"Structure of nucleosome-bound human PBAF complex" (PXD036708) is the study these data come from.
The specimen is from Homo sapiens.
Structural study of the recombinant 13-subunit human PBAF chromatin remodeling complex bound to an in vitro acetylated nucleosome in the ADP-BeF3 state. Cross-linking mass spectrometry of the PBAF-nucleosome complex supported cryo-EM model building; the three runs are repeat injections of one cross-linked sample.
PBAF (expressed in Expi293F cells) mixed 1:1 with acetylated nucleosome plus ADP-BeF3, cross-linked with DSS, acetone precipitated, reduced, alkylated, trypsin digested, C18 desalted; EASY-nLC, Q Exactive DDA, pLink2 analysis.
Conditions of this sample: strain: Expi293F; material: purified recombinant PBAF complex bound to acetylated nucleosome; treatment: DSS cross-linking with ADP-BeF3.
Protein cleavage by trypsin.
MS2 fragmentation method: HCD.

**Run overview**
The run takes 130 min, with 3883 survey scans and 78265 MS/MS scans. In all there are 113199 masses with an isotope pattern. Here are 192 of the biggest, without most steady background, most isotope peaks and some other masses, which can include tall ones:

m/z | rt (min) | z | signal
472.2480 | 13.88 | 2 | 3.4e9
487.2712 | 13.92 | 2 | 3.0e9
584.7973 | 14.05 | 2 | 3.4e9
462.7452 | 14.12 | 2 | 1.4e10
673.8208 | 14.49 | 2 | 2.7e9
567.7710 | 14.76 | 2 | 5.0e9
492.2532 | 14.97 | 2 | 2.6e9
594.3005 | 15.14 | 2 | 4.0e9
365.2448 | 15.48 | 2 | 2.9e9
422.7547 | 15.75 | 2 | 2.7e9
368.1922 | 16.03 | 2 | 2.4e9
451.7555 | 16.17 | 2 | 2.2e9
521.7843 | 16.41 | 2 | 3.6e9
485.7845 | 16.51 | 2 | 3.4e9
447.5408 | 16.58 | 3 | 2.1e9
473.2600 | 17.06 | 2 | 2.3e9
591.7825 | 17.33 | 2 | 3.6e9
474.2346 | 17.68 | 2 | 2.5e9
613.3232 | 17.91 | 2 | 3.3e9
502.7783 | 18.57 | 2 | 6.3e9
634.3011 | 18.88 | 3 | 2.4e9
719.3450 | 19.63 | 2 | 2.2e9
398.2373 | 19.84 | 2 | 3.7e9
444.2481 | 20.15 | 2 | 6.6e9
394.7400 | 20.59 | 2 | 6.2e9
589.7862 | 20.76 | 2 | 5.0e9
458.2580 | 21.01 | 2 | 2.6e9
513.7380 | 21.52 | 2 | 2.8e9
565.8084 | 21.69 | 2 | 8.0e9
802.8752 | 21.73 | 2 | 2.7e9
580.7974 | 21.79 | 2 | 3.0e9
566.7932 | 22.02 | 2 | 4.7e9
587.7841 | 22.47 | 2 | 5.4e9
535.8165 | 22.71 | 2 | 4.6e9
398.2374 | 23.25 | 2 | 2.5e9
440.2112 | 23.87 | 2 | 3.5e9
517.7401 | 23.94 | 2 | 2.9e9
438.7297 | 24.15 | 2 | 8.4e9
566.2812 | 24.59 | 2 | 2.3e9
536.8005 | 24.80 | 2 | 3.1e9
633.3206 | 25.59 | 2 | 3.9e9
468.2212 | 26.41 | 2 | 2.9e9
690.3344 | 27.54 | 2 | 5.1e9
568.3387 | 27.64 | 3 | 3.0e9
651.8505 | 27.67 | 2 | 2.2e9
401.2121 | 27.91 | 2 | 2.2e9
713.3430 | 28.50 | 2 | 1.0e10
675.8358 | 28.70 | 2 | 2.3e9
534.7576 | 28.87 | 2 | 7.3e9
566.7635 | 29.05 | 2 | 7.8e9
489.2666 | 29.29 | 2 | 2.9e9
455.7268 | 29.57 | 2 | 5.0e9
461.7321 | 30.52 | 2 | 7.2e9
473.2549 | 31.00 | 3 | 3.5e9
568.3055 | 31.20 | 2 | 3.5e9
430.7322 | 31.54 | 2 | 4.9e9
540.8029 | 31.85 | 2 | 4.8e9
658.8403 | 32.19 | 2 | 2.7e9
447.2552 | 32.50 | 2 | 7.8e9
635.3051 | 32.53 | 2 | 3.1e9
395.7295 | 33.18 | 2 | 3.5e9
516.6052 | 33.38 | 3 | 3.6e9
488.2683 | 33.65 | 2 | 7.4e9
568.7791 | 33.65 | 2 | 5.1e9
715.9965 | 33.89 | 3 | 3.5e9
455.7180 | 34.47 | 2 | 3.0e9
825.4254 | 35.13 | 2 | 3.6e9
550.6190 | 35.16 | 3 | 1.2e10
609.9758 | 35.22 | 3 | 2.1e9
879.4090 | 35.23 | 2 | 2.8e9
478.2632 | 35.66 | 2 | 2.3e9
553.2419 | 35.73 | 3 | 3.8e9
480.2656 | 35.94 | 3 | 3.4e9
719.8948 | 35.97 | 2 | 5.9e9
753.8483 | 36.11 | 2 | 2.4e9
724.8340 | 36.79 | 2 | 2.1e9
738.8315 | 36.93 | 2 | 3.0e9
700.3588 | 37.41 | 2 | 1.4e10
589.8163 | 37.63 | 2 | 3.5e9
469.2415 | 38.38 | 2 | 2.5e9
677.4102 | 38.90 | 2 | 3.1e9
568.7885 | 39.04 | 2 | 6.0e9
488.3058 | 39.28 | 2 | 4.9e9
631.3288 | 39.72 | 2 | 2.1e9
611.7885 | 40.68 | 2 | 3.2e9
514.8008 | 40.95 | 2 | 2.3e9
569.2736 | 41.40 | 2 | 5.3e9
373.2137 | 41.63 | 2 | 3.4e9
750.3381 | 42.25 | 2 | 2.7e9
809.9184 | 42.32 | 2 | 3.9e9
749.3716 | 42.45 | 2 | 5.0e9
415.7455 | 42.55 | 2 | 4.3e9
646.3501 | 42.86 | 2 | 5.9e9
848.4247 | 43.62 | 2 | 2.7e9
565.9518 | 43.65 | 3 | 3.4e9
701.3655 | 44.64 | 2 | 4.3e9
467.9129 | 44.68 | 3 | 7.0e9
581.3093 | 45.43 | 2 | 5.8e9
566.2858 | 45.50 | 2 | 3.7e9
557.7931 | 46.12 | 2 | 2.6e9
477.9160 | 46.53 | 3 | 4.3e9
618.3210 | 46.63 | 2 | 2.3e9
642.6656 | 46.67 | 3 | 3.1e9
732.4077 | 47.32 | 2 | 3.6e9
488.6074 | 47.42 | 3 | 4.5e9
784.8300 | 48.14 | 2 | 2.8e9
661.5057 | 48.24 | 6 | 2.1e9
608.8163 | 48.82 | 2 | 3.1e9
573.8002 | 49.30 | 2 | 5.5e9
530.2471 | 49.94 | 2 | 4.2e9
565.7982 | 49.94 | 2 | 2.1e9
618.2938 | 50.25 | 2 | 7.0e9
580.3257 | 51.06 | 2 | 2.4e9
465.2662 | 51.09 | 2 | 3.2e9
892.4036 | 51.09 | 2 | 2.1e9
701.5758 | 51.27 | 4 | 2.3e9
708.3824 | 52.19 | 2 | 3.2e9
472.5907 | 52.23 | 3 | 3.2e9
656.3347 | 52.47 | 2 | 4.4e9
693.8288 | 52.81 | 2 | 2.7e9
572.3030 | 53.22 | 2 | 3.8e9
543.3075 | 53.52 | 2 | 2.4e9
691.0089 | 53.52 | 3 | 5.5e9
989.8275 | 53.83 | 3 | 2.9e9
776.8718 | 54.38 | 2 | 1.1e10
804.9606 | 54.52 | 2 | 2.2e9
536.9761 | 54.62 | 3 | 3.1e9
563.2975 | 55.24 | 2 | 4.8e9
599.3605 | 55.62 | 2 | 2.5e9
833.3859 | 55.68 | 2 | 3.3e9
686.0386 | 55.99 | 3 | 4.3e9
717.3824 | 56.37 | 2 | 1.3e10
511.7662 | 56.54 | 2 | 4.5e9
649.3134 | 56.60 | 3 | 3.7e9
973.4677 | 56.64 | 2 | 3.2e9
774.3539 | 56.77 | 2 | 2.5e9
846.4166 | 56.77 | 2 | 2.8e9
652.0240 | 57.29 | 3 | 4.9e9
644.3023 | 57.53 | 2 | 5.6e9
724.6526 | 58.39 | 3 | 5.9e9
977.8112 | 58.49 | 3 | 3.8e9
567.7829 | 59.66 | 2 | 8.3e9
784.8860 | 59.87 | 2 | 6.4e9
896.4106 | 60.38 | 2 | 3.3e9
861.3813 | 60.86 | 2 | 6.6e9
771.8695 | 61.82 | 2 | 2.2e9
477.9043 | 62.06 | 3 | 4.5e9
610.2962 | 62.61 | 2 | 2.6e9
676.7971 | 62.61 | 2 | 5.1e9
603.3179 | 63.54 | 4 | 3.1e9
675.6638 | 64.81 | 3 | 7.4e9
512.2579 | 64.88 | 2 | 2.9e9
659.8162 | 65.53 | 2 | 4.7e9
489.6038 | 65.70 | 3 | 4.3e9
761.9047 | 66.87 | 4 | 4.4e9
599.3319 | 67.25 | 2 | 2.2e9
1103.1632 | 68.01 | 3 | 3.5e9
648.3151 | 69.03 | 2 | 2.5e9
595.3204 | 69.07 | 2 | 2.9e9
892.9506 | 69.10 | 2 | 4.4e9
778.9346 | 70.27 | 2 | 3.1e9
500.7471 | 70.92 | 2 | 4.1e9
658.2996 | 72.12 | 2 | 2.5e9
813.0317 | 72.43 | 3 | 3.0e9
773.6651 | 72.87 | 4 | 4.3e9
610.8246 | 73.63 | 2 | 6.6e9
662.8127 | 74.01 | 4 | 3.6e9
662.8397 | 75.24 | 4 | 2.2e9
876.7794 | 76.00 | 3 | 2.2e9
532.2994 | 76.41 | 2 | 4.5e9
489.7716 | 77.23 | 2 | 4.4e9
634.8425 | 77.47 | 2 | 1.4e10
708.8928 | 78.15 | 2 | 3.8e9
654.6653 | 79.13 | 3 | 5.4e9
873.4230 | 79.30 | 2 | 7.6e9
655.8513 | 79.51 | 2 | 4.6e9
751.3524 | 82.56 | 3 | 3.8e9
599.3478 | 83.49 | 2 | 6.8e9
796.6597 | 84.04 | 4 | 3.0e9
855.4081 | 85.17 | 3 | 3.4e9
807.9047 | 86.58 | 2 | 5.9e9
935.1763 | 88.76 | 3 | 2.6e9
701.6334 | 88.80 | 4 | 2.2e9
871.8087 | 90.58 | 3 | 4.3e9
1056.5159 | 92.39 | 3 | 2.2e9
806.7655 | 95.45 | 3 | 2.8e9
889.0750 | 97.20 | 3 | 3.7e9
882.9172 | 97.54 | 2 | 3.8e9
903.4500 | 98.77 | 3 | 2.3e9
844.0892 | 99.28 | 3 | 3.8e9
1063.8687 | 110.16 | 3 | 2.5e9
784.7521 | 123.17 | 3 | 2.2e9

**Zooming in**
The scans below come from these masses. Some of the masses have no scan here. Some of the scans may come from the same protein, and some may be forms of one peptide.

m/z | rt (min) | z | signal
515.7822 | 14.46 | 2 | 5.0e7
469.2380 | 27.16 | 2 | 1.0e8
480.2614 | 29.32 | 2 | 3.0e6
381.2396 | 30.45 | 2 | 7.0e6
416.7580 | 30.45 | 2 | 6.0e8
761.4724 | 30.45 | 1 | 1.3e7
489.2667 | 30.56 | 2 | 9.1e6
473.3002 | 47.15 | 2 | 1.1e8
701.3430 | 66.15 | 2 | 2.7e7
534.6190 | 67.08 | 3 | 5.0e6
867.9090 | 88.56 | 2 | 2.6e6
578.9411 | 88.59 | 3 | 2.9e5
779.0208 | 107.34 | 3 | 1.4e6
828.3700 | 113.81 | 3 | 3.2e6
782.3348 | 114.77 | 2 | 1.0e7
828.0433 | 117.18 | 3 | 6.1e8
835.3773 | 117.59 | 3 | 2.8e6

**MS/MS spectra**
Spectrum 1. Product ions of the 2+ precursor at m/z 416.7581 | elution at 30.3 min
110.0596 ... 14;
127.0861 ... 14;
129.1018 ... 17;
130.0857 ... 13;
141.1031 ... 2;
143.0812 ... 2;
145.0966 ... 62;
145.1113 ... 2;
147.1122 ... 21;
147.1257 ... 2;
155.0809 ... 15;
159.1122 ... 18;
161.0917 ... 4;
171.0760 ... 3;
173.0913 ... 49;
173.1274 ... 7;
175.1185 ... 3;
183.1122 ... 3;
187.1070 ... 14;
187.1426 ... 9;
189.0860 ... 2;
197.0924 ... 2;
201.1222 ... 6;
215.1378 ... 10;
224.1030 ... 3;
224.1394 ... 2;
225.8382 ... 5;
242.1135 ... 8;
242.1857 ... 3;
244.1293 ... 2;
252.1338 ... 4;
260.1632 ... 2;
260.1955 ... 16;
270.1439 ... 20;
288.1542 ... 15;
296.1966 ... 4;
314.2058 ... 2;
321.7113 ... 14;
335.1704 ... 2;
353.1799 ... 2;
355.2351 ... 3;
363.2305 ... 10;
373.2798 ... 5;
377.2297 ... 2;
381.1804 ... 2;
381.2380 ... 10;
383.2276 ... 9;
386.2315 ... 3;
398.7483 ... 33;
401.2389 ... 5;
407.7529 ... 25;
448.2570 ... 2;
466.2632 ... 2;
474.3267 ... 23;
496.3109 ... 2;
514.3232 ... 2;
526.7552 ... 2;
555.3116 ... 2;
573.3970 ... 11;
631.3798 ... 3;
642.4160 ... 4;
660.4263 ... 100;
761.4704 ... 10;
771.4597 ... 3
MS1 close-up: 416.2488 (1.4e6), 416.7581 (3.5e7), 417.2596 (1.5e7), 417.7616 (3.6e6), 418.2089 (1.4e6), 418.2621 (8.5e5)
Candidate: ATSVTLLK
Match confidence: 0.99
Source protein: SWI/SNF-related matrix-associated actin-dependent regulator of chromatin subfamily B member 1 (SMARCB1, Q12824)
Matched peaks: [(660.4263, "y6"), (145.0966, "a2"), (173.0913, "b2"), (407.7529, "prec-H2O(2+)"), (474.3267, "y4"), (147.1122, "y1"), (270.1439, "int(TSV-H2O)"), (159.1122, "int(SV-CO)"), (129.1018, "y1-H2O"), (260.1955, "y2"), (288.1542, "int(TSV)"), (155.0809, "b2-H2O"), (321.7113, "y6-H2O(2+)"), (187.1070, "int(SV)"), (130.0857, "y1-NH3"), (573.3970, "y5"), (761.4704, "y7"), (381.2380, "y7(2+)"), (215.1378, "int(TL)"), (187.1426, "int(TL-CO)"), (242.1135, "b3-H2O"), (173.1274, "int(VT-CO)"), (201.1222, "int(VT)"), (401.2389, "int(SVTL)"), (373.2798, "y3"), (296.1966, "int(VTL-H2O)"), (161.0917, "int(TS-CO)"), (642.4160, "y6-H2O"), (171.0760, "int(TS-H2O)"), (242.1857, "y2-H2O"), (183.1122, "int(VT-H2O)"), (189.0860, "int(TS)"), (555.3116, "b6-H2O"), (314.2058, "int(VTL)")]

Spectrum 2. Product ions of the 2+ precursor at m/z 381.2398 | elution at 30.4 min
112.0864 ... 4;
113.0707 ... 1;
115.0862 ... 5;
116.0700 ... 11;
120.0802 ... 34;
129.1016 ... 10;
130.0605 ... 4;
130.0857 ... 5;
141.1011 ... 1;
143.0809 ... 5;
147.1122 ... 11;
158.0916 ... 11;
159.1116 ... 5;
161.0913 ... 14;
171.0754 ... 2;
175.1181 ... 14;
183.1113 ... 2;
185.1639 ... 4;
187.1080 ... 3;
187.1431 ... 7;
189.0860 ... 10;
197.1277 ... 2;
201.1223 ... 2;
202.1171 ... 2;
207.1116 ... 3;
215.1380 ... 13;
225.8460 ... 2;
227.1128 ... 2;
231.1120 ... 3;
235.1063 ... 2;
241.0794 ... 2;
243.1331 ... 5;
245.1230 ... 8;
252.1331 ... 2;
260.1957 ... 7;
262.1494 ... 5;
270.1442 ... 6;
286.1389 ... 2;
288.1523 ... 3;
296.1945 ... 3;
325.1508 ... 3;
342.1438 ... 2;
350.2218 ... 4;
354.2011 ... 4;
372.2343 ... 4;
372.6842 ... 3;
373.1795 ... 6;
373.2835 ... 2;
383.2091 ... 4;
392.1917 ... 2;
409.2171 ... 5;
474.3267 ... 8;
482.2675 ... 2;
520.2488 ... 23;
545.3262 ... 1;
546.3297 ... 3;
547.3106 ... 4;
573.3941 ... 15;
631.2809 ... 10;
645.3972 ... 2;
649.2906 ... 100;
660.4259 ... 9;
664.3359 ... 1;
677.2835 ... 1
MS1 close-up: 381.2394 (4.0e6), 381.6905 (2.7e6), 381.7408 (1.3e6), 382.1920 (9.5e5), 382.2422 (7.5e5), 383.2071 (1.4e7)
Against scan 1, this peptide measures about 71.04 Da lighter. The two peak together, so the shorter may have broken off the longer in the ion source. Recurring here: scan 1's y1, y2, y3, y4, y5 and y6.
Candidate: TSVTLLK
Match confidence: 0.99
Source protein: SWI/SNF-related matrix-associated actin-dependent regulator of chromatin subfamily B member 1 (SMARCB1, Q12824) (or a close relative)
Matched peaks: [(573.3941, "y5"), (161.0913, "a2"), (147.1122, "y1"), (189.0860, "b2"), (129.1016, "y1-H2O"), (660.4259, "y6"), (474.3267, "y4"), (260.1957, "y2"), (270.1442, "b3-H2O"), (130.0857, "y1-NH3"), (372.2343, "prec-H2O(2+)"), (288.1523, "b3"), (171.0754, "b2-H2O"), (373.2835, "y3")]

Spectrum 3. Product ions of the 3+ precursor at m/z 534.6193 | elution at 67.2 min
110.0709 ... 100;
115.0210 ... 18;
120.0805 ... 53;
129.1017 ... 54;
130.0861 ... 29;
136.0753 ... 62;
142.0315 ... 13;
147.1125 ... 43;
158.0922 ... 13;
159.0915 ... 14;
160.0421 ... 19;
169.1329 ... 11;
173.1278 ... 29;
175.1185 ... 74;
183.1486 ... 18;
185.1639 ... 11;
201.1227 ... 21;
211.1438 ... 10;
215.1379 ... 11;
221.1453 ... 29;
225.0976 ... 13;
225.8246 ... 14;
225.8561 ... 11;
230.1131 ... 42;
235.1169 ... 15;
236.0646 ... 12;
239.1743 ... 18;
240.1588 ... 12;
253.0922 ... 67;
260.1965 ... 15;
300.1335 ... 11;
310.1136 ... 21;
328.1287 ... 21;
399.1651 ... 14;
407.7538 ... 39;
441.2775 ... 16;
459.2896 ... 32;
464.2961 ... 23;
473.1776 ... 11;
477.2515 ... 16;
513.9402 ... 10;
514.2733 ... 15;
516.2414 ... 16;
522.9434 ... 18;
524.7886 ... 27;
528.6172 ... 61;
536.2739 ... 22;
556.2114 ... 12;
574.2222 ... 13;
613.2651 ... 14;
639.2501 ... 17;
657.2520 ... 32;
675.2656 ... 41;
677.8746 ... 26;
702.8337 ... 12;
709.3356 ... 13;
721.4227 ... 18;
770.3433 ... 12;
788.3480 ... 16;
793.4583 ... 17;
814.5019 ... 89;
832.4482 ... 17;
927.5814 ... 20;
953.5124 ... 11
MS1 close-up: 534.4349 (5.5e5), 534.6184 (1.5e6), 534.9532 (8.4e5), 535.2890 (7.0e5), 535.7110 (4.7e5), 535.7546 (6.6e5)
Candidate: DHGYTTLATSVT[-18.0106]LLK
Match confidence: 0.30
Alternative assignments: DHGYTTLAT[-18.0106]SVTLLK (0.30); DHGYTTLATS[-18.0106]VTLLK (0.25)
Source protein: SWI/SNF-related matrix-associated actin-dependent regulator of chromatin subfamily B member 1 (SMARCB1, Q12824)
Matched peaks under the best match: [(110.0709, "imm(H)"), (814.5019, "y8"), (253.0922, "b2"), (136.0753, "imm(Y)"), (528.6172, "prec-H2O(3+)"), (129.1017, "y1-H2O"), (147.1125, "y1"), (675.2656, "b6"), (407.7538, "y8(2+)"), (657.2520, "b6-H2O"), (130.0861, "y1-NH3"), (464.2961, "y9(2+)"), (310.1136, "b3"), (927.5814, "y9"), (788.3480, "b7"), (260.1965, "y2"), (225.0976, "a2"), (574.2222, "b5"), (556.2114, "b5-H2O"), (770.3433, "b7-H2O"), (473.1776, "b4"), (215.1379, "int(TL)")]

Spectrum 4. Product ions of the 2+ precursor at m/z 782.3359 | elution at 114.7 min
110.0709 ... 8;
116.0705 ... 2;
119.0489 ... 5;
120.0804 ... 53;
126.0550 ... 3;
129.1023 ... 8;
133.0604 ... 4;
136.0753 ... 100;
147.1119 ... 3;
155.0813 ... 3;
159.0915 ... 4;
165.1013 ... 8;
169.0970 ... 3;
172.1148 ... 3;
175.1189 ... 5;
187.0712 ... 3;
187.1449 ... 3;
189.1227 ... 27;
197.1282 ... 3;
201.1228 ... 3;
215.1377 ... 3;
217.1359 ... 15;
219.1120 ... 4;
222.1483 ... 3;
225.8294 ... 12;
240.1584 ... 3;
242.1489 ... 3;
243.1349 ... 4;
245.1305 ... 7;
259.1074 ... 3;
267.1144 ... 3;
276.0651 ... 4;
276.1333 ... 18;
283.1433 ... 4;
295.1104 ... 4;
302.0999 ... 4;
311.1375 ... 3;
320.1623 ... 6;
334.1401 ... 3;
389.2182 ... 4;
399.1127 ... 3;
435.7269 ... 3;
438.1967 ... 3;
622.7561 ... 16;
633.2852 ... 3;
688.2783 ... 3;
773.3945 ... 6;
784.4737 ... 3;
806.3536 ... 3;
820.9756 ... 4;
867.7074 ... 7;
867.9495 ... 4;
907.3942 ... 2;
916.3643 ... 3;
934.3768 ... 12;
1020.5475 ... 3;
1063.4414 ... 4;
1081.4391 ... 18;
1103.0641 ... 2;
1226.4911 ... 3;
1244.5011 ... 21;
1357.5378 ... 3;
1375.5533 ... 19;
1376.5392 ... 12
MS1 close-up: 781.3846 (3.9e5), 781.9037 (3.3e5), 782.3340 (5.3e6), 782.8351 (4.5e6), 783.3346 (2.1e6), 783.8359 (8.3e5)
Candidate: FQLEDDGEFYMIG
Match confidence: 0.99
Source protein: SWI/SNF-related matrix-associated actin-dependent regulator of chromatin subfamily B member 1 (SMARCB1, Q12824)
Matched peaks: [(136.0753, "imm(Y)"), (120.0804, "imm(F)"), (189.1227, "y2"), (1244.5011, "b10"), (1375.5533, "b11"), (1081.4391, "b9"), (276.1333, "b2"), (217.1359, "int(MI-CO)"), (934.3768, "b8"), (245.1305, "int(MI)"), (320.1623, "y3"), (295.1104, "int(YM)"), (302.0999, "int(DGE)"), (389.2182, "b3"), (243.1349, "int(LE)"), (283.1433, "int(FY-CO)"), (1063.4414, "b9-H2O"), (311.1375, "int(FY)"), (633.2852, "b5"), (242.1489, "int(QL)"), (334.1401, "int(GEF)"), (916.3643, "b8-H2O"), (187.0712, "int(GE)"), (259.1074, "b2-NH3"), (1357.5378, "b11-H2O"), (215.1377, "int(LE-CO)"), (267.1144, "int(YM-CO)"), (1226.4911, "b10-H2O")]

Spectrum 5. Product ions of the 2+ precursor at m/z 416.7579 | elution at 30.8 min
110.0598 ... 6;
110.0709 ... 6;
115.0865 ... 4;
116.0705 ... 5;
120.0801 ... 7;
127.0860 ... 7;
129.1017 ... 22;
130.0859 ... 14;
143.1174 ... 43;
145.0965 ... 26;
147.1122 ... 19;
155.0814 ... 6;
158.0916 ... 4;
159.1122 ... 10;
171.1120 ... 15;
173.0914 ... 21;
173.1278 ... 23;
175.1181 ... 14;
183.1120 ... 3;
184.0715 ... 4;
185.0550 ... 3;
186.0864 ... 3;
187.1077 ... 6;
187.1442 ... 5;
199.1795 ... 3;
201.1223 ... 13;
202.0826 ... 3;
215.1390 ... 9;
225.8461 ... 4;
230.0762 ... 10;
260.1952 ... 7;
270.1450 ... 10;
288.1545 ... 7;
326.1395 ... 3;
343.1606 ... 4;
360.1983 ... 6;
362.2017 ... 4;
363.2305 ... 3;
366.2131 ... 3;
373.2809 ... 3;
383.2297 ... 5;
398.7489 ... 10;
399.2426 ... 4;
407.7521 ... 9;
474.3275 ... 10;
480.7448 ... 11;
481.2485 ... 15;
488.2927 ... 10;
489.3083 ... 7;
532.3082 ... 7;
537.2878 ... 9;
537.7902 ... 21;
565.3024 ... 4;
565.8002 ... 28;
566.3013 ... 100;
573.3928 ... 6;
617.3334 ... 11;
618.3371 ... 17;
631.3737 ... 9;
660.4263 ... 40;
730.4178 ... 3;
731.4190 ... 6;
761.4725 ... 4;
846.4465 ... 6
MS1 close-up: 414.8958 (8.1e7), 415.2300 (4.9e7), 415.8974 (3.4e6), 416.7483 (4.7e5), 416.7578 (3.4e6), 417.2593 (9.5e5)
The same precursor as scan 1. Recurring here: scan 1's b2, y1, y2, y3, y4, y5, y6 and y7.
Candidate: ATSVTLLK
Match confidence: 0.99
Source protein: SWI/SNF-related matrix-associated actin-dependent regulator of chromatin subfamily B member 1 (SMARCB1, Q12824)
Matched peaks: [(660.4263, "y6"), (145.0965, "a2"), (129.1017, "y1-H2O"), (173.0914, "b2"), (147.1122, "y1"), (130.0859, "y1-NH3"), (270.1450, "int(TSV-H2O)"), (474.3275, "y4"), (407.7521, "prec-H2O(2+)"), (260.1952, "y2"), (288.1545, "int(TSV)"), (155.0814, "b2-H2O"), (573.3928, "y5"), (761.4725, "y7"), (373.2809, "y3")]

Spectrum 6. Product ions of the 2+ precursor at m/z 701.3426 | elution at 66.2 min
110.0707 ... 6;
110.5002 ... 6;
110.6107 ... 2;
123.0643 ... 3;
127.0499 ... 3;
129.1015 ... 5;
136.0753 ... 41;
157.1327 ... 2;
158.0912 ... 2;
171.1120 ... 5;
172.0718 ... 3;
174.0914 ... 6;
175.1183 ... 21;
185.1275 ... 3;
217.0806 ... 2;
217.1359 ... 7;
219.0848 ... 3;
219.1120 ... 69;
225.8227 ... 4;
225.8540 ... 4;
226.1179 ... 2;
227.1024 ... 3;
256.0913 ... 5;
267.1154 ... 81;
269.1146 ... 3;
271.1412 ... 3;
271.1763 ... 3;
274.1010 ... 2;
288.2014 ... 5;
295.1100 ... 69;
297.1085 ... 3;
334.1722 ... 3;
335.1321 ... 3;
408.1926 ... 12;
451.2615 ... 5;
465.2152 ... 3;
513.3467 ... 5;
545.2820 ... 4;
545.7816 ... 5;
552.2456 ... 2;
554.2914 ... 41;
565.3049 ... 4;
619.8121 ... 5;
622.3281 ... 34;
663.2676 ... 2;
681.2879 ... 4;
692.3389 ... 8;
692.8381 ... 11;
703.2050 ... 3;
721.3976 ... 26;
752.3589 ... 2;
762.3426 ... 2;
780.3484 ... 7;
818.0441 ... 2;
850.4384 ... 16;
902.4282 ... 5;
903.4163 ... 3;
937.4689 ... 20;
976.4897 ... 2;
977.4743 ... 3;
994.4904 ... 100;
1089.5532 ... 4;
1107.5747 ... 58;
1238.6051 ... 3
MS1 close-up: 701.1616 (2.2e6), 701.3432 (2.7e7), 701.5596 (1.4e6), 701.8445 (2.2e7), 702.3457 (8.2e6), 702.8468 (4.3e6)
Candidate: YMIGSEVGNYLR
Match confidence: 0.99
Source protein: SWI/SNF-related matrix-associated actin-dependent regulator of chromatin subfamily B member 1 (SMARCB1, Q12824)
Matched peaks: [(994.4904, "y9"), (267.1154, "a2"), (295.1100, "b2"), (1107.5747, "y10"), (136.0753, "imm(Y)"), (554.2914, "y10(2+)"), (622.3281, "y5"), (721.3976, "y6"), (175.1183, "y1"), (937.4689, "y8"), (850.4384, "y7"), (408.1926, "b3"), (692.8381, "prec-H2O(2+) 13C"), (692.3389, "prec-H2O(2+)"), (780.3484, "b7"), (288.2014, "y2"), (171.1120, "int(IG)"), (545.7816, "y10-NH3(2+)"), (256.0913, "int(GSE-H2O)"), (451.2615, "y3"), (619.8121, "y11(2+)"), (681.2879, "b6"), (545.2820, "y10-H2O(2+)"), (565.3049, "y4"), (1089.5532, "y10-H2O"), (465.2152, "b4"), (1238.6051, "y11"), (335.1321, "int(GNY)"), (172.0718, "int(GN)"), (271.1763, "y2-NH3"), (271.1412, "int(VGN)"), (552.2456, "b5"), (217.0806, "int(SE)"), (158.0912, "y1-NH3"), (752.3589, "a7"), (274.1010, "int(GSE)"), (762.3426, "b7-H2O")]

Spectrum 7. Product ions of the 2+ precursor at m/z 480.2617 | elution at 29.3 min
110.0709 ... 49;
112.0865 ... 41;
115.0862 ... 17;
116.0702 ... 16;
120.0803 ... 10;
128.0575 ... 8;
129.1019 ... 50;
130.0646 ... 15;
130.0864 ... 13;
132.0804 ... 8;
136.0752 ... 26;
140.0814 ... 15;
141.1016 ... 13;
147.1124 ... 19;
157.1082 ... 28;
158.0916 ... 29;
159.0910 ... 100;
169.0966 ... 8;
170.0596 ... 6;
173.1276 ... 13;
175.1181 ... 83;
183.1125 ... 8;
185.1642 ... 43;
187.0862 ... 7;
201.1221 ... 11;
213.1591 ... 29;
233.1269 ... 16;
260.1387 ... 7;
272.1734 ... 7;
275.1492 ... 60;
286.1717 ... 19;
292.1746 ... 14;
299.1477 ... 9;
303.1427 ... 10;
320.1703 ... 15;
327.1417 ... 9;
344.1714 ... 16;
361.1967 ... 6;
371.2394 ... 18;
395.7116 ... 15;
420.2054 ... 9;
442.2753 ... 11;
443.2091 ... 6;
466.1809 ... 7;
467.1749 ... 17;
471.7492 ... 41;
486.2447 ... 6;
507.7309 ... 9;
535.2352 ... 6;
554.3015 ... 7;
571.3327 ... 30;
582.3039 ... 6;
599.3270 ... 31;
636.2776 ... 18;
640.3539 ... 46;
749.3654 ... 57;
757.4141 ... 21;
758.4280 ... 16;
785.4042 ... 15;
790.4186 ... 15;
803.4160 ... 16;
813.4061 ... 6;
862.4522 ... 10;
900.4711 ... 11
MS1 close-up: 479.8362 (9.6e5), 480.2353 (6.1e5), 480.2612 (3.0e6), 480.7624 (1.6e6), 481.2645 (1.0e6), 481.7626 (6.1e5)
Candidate: RYPS[-18.0106]LWR
Match confidence: 0.85
Source protein: SWI/SNF-related matrix-associated actin-dependent regulator of chromatin subfamily B member 1 (SMARCB1, Q12824)
Matched peaks: [(159.0910, "imm(W)"), (175.1181, "y1"), (640.3539, "y5"), (112.0865, "imm(R-NH3)"), (471.7492, "prec-NH3(2+)"), (599.3270, "b5"), (571.3327, "a5"), (158.0916, "y1-NH3"), (157.1082, "y1-H2O"), (136.0752, "imm(Y)"), (757.4141, "a6"), (344.1714, "y2-NH3"), (803.4160, "y6"), (320.1703, "b2"), (785.4042, "b6"), (292.1746, "a2"), (303.1427, "b2-NH3"), (582.3039, "b5-NH3"), (486.2447, "b4"), (361.1967, "y2")]

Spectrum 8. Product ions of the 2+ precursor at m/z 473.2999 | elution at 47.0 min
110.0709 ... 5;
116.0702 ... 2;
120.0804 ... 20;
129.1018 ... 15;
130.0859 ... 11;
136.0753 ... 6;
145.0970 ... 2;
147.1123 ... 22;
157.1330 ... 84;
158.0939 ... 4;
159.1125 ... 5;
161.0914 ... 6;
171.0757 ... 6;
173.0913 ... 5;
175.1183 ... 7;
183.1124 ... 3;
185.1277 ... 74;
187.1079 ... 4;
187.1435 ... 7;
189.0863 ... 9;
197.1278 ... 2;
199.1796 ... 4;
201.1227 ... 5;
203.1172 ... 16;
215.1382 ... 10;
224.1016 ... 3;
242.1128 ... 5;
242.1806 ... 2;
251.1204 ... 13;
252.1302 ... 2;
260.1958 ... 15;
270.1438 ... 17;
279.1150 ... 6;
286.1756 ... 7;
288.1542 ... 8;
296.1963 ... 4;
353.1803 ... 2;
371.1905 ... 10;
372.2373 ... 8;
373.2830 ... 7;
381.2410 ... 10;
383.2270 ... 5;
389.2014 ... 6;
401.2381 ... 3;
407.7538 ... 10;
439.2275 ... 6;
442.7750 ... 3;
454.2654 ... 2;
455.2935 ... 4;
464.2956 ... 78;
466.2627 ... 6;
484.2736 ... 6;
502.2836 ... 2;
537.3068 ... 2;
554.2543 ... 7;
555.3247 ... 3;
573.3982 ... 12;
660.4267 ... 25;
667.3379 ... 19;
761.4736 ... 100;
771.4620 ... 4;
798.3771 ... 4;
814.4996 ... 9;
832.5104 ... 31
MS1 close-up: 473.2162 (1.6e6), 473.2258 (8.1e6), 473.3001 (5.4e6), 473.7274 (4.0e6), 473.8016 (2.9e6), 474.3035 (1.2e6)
Compared with scan 1, the neutral mass is about 113.08 Da heavier. Recurring here: scan 1's y1, y2, y3, y5, y6, y7 and y7(2+). Moved by the same mass: scan 1's b2 to 286.1756 (b3 here).
Candidate: LATSVTLLK
Match confidence: 0.99
Source protein: SWI/SNF-related matrix-associated actin-dependent regulator of chromatin subfamily B member 1 (SMARCB1, Q12824)
Matched peaks: [(761.4736, "y7"), (157.1330, "a2"), (464.2956, "prec-H2O(2+)"), (185.1277, "b2"), (832.5104, "y8"), (660.4267, "y6"), (147.1123, "y1"), (270.1438, "int(TSV-H2O)"), (129.1018, "y1-H2O"), (260.1958, "y2"), (573.3982, "y5"), (130.0859, "y1-NH3"), (381.2410, "y7(2+)"), (215.1382, "int(TL)"), (407.7538, "y8-H2O(2+)"), (814.4996, "y8-H2O"), (189.0863, "int(TS)"), (288.1542, "int(TSV)"), (372.2373, "y7-H2O(2+)"), (187.1435, "int(TL-CO)"), (286.1756, "b3"), (373.2830, "y3"), (389.2014, "int(TSVT)"), (171.0757, "int(TS-H2O)"), (161.0914, "int(TS-CO)"), (159.1125, "int(SV-CO)"), (201.1227, "int(VT)"), (173.0913, "int(AT)"), (187.1079, "int(SV)"), (183.1124, "int(VT-H2O)"), (401.2381, "int(SVTL)"), (197.1278, "int(TL-H2O)"), (454.2654, "b5-H2O"), (145.0970, "int(AT-CO)")]

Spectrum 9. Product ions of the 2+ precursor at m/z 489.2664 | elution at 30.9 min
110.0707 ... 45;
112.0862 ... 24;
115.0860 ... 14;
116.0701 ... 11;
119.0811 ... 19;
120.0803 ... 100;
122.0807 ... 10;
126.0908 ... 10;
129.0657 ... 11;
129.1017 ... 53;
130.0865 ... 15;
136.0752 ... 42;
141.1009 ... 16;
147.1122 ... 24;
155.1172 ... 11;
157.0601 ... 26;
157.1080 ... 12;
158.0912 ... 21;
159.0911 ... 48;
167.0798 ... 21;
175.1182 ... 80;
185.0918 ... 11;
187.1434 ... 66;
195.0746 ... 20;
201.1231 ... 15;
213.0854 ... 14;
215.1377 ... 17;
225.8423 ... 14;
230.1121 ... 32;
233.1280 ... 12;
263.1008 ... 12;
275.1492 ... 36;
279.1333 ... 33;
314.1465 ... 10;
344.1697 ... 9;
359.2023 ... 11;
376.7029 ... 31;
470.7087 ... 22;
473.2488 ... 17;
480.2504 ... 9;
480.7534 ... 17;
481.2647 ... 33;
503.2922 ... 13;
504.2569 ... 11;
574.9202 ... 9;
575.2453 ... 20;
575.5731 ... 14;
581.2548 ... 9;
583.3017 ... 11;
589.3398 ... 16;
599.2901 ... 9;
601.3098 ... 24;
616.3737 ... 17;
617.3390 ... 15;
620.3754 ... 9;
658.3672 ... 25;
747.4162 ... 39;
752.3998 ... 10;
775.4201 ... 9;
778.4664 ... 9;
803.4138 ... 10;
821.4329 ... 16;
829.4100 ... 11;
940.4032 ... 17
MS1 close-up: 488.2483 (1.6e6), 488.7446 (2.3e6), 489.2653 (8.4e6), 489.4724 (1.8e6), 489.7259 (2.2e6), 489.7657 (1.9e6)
Relative to scan 7, the neutral mass is about 18.01 Da heavier. Shared peaks include that scan's y1. Shifted by that mass: that scan's b4 to 504.2569, b5 to 617.3390, b6 to 803.4138, y5 to 658.3672, y6 to 821.4329.
Candidate: RYPSLWR
Match confidence: 0.99
Source protein: SWI/SNF-related matrix-associated actin-dependent regulator of chromatin subfamily B member 1 (SMARCB1, Q12824)
Matched peaks: [(175.1182, "y1"), (159.0911, "imm(W)"), (136.0752, "imm(Y)"), (658.3672, "y5"), (112.0862, "imm(R-NH3)"), (158.0912, "y1-NH3"), (480.7534, "prec-NH3(2+)"), (821.4329, "y6"), (617.3390, "b5"), (157.1080, "y1-H2O"), (504.2569, "b4"), (803.4138, "b6"), (775.4201, "a6"), (344.1697, "y2-NH3")]

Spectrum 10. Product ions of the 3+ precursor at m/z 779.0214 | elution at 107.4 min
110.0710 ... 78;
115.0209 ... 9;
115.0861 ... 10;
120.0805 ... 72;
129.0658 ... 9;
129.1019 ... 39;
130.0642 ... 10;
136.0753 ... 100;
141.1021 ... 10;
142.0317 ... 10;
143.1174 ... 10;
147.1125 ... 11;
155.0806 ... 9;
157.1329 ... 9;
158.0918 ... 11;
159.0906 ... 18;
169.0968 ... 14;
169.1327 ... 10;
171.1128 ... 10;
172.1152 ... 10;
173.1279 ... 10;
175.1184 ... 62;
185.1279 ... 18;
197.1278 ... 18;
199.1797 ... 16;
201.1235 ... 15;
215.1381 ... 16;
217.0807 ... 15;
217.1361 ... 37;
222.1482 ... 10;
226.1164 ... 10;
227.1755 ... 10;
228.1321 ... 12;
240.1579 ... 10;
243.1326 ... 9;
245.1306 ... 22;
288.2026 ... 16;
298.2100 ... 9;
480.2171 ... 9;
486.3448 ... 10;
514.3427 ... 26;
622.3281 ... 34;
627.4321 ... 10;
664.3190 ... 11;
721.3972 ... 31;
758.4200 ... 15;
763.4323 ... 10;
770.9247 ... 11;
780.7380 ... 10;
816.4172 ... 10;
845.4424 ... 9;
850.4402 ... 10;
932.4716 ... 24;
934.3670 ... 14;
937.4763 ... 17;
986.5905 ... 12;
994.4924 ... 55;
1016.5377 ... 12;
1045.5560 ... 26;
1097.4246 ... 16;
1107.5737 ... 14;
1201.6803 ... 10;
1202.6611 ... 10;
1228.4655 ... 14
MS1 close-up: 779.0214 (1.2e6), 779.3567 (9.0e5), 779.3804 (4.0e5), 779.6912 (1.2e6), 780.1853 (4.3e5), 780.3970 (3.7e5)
Compared with scan 6, the neutral mass is about 933.37 Da heavier. Recurring here: scan 6's y1, y2, y5, y6, y7, y8, y9 and y10.
Candidate: QLEDDGEFYMIGSEVGNYLR
Match confidence: 0.99
Source protein: SWI/SNF-related matrix-associated actin-dependent regulator of chromatin subfamily B member 1 (SMARCB1, Q12824)
Matched peaks: [(136.0753, "imm(Y)"), (120.0805, "imm(F)"), (175.1184, "y1"), (994.4924, "y9"), (622.3281, "y5"), (721.3972, "y6"), (937.4763, "y8"), (288.2026, "y2"), (1107.5737, "y10"), (934.3670, "b8"), (158.0918, "y1-NH3"), (850.4402, "y7")]

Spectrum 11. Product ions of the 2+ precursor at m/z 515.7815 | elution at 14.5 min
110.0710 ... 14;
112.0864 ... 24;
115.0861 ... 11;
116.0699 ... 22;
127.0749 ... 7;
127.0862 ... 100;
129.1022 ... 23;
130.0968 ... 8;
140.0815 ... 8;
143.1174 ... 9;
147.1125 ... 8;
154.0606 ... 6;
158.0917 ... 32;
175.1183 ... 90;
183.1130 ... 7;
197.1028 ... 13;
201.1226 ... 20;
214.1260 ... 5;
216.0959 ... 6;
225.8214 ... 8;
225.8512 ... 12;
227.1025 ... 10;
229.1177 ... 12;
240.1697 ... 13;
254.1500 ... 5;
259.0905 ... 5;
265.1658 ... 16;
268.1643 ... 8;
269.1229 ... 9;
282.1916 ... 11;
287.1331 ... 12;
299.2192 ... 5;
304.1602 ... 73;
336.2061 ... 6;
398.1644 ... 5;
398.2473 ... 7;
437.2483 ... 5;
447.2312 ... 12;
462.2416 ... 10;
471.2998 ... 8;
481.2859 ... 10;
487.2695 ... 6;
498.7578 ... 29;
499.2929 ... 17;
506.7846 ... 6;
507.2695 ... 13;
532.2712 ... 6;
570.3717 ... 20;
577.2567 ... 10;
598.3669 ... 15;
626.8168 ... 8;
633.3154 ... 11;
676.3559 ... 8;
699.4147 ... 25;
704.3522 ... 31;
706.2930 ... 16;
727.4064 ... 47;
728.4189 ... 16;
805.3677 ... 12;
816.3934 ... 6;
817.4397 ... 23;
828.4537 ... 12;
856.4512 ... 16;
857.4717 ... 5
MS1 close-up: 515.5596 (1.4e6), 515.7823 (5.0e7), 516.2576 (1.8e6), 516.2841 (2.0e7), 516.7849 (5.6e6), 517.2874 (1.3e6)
Candidate: [+57.0215]-RLATVEER
Match confidence: 0.90
Source protein: SWI/SNF-related matrix-associated actin-dependent regulator of chromatin subfamily B member 1 (SMARCB1, Q12824)
Matched peaks: [(175.1183, "y1"), (304.1602, "y2"), (727.4064, "b6"), (158.0917, "y1-NH3"), (704.3522, "y6"), (699.4147, "a6"), (112.0864, "imm(R-NH3)"), (817.4397, "y7"), (201.1226, "int(TV)"), (570.3717, "a5"), (499.2929, "b4"), (856.4512, "b7"), (598.3669, "b5"), (507.2695, "prec-NH3(2+)"), (828.4537, "a7"), (287.1331, "y2-NH3"), (229.1177, "int(VE)"), (633.3154, "y5"), (481.2859, "b4-H2O"), (471.2998, "a4"), (183.1130, "int(TV-H2O)"), (398.2473, "b3"), (532.2712, "y4"), (506.7846, "prec-H2O(2+)"), (259.0905, "int(EE)"), (214.1260, "b1"), (299.2192, "a2")]

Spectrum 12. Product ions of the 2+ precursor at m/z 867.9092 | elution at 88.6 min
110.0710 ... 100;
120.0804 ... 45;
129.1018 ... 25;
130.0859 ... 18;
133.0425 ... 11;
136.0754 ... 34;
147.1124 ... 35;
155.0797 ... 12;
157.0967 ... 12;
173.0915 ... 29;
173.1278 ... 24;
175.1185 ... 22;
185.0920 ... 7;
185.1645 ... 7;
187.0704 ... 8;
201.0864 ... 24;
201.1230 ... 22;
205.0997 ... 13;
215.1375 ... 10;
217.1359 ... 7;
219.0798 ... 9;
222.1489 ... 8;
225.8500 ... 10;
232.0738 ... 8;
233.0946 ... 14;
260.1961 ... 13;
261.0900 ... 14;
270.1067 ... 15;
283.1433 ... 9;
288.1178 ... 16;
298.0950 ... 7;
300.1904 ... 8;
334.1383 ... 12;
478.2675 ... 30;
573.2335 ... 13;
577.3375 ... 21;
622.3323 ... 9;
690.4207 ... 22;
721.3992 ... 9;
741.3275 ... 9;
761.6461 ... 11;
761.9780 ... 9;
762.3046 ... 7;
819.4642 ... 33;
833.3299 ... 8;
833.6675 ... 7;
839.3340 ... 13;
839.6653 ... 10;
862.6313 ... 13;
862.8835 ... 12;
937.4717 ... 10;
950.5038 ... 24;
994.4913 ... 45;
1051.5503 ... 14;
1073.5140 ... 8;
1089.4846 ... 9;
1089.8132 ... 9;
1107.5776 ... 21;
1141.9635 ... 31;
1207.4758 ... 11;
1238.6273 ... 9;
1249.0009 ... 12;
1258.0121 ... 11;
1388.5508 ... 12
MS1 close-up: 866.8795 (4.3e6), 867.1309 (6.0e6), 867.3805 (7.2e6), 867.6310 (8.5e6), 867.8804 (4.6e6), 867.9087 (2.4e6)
Against scan 6, the neutral mass is about 333.13 Da heavier. Recurring here: that scan's y1, y5, y6, y8, y9, y10 and y11. Moved by the same mass: scan 6's b3 to 741.3275 (b6 here).
Candidate: GEFYMIGSEVGNYLR
Match confidence: 0.99
Source protein: SWI/SNF-related matrix-associated actin-dependent regulator of chromatin subfamily B member 1 (SMARCB1, Q12824)
Matched peaks: [(994.4913, "y9"), (120.0804, "imm(F)"), (136.0754, "imm(Y)"), (175.1185, "y1"), (1107.5776, "y10"), (334.1383, "b3"), (937.4717, "y8"), (1238.6273, "y11"), (741.3275, "b6"), (622.3323, "y5"), (721.3992, "y6"), (187.0704, "b2")]

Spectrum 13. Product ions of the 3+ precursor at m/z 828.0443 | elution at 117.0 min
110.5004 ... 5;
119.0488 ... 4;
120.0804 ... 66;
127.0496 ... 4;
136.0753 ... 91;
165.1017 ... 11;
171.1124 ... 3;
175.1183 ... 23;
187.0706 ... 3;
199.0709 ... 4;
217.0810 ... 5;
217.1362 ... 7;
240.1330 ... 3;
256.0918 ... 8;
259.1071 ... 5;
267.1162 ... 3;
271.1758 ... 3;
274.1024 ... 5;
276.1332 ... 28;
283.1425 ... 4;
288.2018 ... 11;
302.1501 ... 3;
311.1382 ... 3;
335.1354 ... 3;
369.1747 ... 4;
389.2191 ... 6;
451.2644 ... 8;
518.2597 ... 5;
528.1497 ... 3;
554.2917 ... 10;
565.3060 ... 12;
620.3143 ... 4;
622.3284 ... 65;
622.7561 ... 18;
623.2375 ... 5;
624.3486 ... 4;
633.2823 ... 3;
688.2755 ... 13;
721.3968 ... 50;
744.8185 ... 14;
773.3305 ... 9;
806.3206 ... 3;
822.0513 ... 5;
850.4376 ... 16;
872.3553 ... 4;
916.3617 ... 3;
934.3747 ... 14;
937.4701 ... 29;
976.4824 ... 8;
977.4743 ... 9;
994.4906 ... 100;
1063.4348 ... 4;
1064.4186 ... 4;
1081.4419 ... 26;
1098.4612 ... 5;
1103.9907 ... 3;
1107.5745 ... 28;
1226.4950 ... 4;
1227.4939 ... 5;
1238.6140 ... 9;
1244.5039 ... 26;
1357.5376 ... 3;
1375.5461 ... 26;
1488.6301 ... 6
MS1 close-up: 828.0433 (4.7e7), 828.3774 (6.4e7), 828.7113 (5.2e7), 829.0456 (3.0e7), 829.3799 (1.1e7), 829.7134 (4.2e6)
Relative to scan 10, this peptide measures about 147.07 Da heavier. The peaks in common include that scan's y1, y2, y5, y6, y7, y8, y9 and y10. Shifted by that mass: that scan's b8 to 1081.4419 (b9 here).
Candidate: FQLEDDGEFYMIGSEVGNYLR
Match confidence: 0.99
Source protein: SWI/SNF-related matrix-associated actin-dependent regulator of chromatin subfamily B member 1 (SMARCB1, Q12824)
Matched peaks: [(994.4906, "y9"), (136.0753, "imm(Y)"), (120.0804, "imm(F)"), (622.3284, "y5"), (721.3968, "y6"), (937.4701, "y8"), (276.1332, "b2"), (1107.5745, "y10"), (1244.5039, "b10"), (1375.5461, "b11"), (1081.4419, "b9"), (175.1183, "y1"), (850.4376, "y7"), (934.3747, "b8"), (565.3060, "y4"), (288.2018, "y2"), (554.2917, "y10(2+)"), (1238.6140, "y11"), (451.2644, "y3"), (976.4824, "y9-H2O"), (256.0918, "int(GSE-H2O)"), (389.2191, "b3"), (1488.6301, "b12"), (518.2597, "b4"), (274.1024, "int(GSE)"), (1227.4939, "b10-H2O 13C"), (217.0810, "int(SE)"), (259.1071, "b2-NH3"), (283.1425, "int(FY-CO)"), (199.0709, "int(SE-H2O)"), (1063.4348, "b9-H2O"), (1064.4186, "b9-NH3"), (1226.4950, "b10-H2O"), (311.1382, "int(FY)"), (302.1501, "int(MIG)"), (916.3617, "b8-H2O"), (633.2823, "b5"), (187.0706, "int(GE)"), (171.1124, "int(IG)"), (335.1354, "int(GNY)"), (1357.5376, "b11-H2O"), (1103.9907, "y19(2+)"), (271.1758, "y2-NH3")]

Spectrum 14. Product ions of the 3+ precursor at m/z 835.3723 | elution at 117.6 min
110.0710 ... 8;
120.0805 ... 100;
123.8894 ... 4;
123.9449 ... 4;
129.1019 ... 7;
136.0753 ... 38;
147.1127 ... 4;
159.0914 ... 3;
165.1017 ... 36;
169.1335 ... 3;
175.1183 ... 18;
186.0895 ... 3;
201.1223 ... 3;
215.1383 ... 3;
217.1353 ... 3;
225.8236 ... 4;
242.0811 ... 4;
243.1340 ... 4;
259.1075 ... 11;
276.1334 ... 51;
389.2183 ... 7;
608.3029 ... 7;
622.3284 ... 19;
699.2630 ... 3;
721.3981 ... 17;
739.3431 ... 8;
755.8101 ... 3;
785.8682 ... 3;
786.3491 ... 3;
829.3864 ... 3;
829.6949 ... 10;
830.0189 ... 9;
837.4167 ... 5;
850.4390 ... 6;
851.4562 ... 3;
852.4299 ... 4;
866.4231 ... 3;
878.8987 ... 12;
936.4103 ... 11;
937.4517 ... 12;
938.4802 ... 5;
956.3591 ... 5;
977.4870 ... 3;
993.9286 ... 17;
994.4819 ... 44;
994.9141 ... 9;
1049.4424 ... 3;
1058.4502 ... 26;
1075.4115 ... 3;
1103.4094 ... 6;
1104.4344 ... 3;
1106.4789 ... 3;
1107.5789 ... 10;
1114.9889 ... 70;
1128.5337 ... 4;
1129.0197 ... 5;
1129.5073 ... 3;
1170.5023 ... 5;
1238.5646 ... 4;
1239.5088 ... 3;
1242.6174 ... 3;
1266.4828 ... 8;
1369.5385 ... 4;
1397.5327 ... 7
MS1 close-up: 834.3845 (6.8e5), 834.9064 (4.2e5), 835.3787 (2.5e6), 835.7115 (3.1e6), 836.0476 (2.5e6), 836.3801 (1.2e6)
Relative to scan 13, the neutral mass is about 21.98 Da heavier. Shared peaks include that scan's b2, b3, y1, y5, y6, y7, y9 and y10. Moved by the same mass, divided by the ion's charge: that scan's b8 to 956.3591, b9 to 1103.4094, b10 to 1266.4828, b11 to 1397.5327, y19(2+) to 1114.9889.
Candidate: FQLEDDGEFYMIGSEVGNYLR plus a sodium ion in place of a proton (+21.982 Da), site not determined
Match confidence: 0.90
Source protein: SWI/SNF-related matrix-associated actin-dependent regulator of chromatin subfamily B member 1 (SMARCB1, Q12824)
Matched peaks: [(120.0805, "imm(F)"), (1114.9889, "y19(2+)"), (276.1334, "b2"), (994.4819, "y9"), (136.0753, "imm(Y)"), (1058.4502, "y18(2+)"), (622.3284, "y5"), (175.1183, "y1"), (721.3981, "y6"), (993.9286, "y17(2+)"), (878.8987, "y15(2+)"), (259.1075, "b2-NH3"), (936.4103, "y16(2+)"), (1107.5789, "y10"), (829.6949, "prec-NH3(3+)"), (1266.4828, "b10"), (1397.5327, "b11"), (389.2183, "b3"), (850.4390, "y7"), (1103.4094, "b9"), (956.3591, "b8"), (1170.5023, "y20-NH3(2+)"), (1369.5385, "a11"), (243.1340, "int(LE)"), (215.1383, "int(LE-CO)"), (1106.4789, "y19-NH3(2+)"), (786.3491, "y20(3+)"), (1049.4424, "y18-H2O(2+)")]

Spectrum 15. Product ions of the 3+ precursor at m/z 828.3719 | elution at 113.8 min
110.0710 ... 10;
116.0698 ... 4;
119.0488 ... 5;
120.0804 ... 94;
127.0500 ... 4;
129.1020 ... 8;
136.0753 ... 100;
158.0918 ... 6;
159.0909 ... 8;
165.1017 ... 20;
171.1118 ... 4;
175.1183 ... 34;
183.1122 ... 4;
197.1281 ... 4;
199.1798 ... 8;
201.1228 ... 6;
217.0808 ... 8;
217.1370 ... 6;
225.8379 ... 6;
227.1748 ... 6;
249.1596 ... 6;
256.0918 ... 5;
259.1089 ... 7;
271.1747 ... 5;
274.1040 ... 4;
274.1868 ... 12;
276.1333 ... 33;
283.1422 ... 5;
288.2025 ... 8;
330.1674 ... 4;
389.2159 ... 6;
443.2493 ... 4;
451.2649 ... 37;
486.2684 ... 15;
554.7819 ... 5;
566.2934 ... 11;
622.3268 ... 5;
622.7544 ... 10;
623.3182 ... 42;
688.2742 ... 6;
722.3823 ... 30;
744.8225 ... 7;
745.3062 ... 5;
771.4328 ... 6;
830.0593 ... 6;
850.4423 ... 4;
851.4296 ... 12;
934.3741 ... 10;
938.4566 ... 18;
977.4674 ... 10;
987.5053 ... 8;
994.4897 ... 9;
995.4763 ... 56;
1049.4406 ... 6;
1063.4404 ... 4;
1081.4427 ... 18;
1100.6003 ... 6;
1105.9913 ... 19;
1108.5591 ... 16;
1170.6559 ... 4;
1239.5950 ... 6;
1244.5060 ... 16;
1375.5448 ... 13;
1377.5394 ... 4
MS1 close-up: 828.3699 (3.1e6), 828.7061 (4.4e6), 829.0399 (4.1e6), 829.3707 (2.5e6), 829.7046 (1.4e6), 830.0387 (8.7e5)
Against scan 13, the neutral mass is about 0.98 Da heavier. Shared peaks include that scan's b3, b8, b9, b10, b11, y1, y2 and y3. Moved by the same mass: that scan's y4 to 566.2934, y5 to 623.3182, y6 to 722.3823, y7 to 851.4296, y8 to 938.4566.
Candidate: FQLEDDGEFYMIGSEVGN[+0.9840]YLR
Match confidence: 0.99
Source protein: SWI/SNF-related matrix-associated actin-dependent regulator of chromatin subfamily B member 1 (SMARCB1, Q12824)
Matched peaks: [(136.0753, "imm(Y)"), (120.0804, "imm(F)"), (995.4763, "y9"), (623.3182, "y5"), (451.2649, "y3"), (175.1183, "y1"), (276.1333, "b2"), (722.3823, "y6"), (1081.4427, "b9"), (938.4566, "y8"), (1244.5060, "b10"), (1108.5591, "y10"), (1375.5448, "b11"), (851.4296, "y7"), (566.2934, "y4"), (934.3741, "b8"), (977.4674, "y9-H2O"), (217.0808, "int(SE)"), (288.2025, "y2"), (259.1089, "b2-NH3"), (389.2159, "b3"), (1239.5950, "y11"), (158.0918, "y1-NH3"), (554.7819, "y10(2+)"), (256.0918, "int(GSE-H2O)"), (271.1747, "y2-NH3"), (171.1118, "int(IG)"), (274.1040, "int(GSE)"), (1063.4404, "b9-H2O")]

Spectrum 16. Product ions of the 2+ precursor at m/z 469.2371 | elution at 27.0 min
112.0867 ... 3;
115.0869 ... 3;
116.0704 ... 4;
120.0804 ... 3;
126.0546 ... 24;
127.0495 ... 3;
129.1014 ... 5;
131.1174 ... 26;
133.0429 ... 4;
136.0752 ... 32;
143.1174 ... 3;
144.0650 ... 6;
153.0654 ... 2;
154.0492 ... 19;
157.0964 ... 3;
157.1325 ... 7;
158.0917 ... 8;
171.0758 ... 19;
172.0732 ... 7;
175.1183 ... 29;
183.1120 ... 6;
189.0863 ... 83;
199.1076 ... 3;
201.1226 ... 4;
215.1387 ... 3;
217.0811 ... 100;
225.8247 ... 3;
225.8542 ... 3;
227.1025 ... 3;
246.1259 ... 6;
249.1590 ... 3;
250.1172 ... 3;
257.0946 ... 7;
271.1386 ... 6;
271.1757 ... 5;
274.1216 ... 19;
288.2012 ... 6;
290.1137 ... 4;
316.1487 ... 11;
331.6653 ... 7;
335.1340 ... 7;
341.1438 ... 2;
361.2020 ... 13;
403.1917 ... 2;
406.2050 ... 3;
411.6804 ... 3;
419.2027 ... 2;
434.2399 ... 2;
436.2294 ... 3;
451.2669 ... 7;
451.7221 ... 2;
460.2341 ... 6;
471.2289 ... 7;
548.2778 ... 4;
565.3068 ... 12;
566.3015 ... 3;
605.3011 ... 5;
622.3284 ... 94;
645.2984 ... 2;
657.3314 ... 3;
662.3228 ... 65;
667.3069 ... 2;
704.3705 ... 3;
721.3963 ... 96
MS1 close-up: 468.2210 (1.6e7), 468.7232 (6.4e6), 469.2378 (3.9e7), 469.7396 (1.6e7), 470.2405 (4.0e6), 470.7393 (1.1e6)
Compared with scan 6, this peptide measures about 464.21 Da lighter. The peaks in common include that scan's y1, y2, y3, y4, y5 and y6. Moved by the same mass: scan 6's b6 to 217.0811 (b2 here).
Candidate: SEVGNYLR
Match confidence: 0.99
Source protein: SWI/SNF-related matrix-associated actin-dependent regulator of chromatin subfamily B member 1 (SMARCB1, Q12824)
Matched peaks: [(217.0811, "b2"), (721.3963, "y6"), (622.3284, "y5"), (189.0863, "a2"), (136.0752, "imm(Y)"), (175.1183, "y1"), (361.2020, "y6(2+)"), (565.3068, "y4"), (316.1487, "b3"), (158.0917, "y1-NH3"), (451.2669, "y3"), (335.1340, "int(GNY)"), (271.1386, "int(VGN)"), (288.2012, "y2"), (460.2341, "prec-H2O(2+)"), (271.1757, "y2-NH3"), (129.1014, "int(VG-CO)"), (605.3011, "y5-NH3"), (548.2778, "y4-NH3"), (157.0964, "int(VG)"), (704.3705, "y6-NH3"), (112.0867, "imm(R-NH3)"), (434.2399, "y3-NH3")]

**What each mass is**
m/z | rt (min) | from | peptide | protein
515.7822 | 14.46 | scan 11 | [+57.0215]-RLATVEER | SMARCB1
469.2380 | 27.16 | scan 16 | SEVGNYLR | SMARCB1
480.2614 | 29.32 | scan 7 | RYPS[-18.0106]LWR | SMARCB1
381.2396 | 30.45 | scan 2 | TSVTLLK | SMARCB1 (or a close relative)
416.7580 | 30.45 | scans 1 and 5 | ATSVTLLK | SMARCB1
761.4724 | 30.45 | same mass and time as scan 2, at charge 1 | TSVTLLK | SMARCB1 (or a close relative)
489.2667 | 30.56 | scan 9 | RYPSLWR | SMARCB1
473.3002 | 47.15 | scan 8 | LATSVTLLK | SMARCB1
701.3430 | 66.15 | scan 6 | YMIGSEVGNYLR | SMARCB1
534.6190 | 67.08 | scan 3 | DHGYTTLATSVT[-18.0106]LLK (site uncertain) | SMARCB1
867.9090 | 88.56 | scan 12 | GEFYMIGSEVGNYLR | SMARCB1
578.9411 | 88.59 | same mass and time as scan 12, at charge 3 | GEFYMIGSEVGNYLR | SMARCB1
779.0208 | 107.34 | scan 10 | QLEDDGEFYMIGSEVGNYLR | SMARCB1
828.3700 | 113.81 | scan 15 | FQLEDDGEFYMIGSEVGN[+0.9840]YLR | SMARCB1
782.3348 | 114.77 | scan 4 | FQLEDDGEFYMIG | SMARCB1
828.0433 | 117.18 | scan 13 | FQLEDDGEFYMIGSEVGNYLR | SMARCB1
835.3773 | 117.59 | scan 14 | FQLEDDGEFYMIGSEVGNYLR + a sodium ion in place of a proton (+21.982 Da) (site open) | SMARCB1

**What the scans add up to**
- Scans 1, 2, 3, 4, 5, 6, 7, 8, 9, 10, 11, 12, 13, 14, 15 and 16: 12 peptides of SWI/SNF-related matrix-associated actin-dependent regulator of chromatin subfamily B member 1 (SMARCB1, Q12824). These scans cover residues 17-37, 46-60 and 78-92 of its 385 residues. 1 of the peptides could also come from a close relative.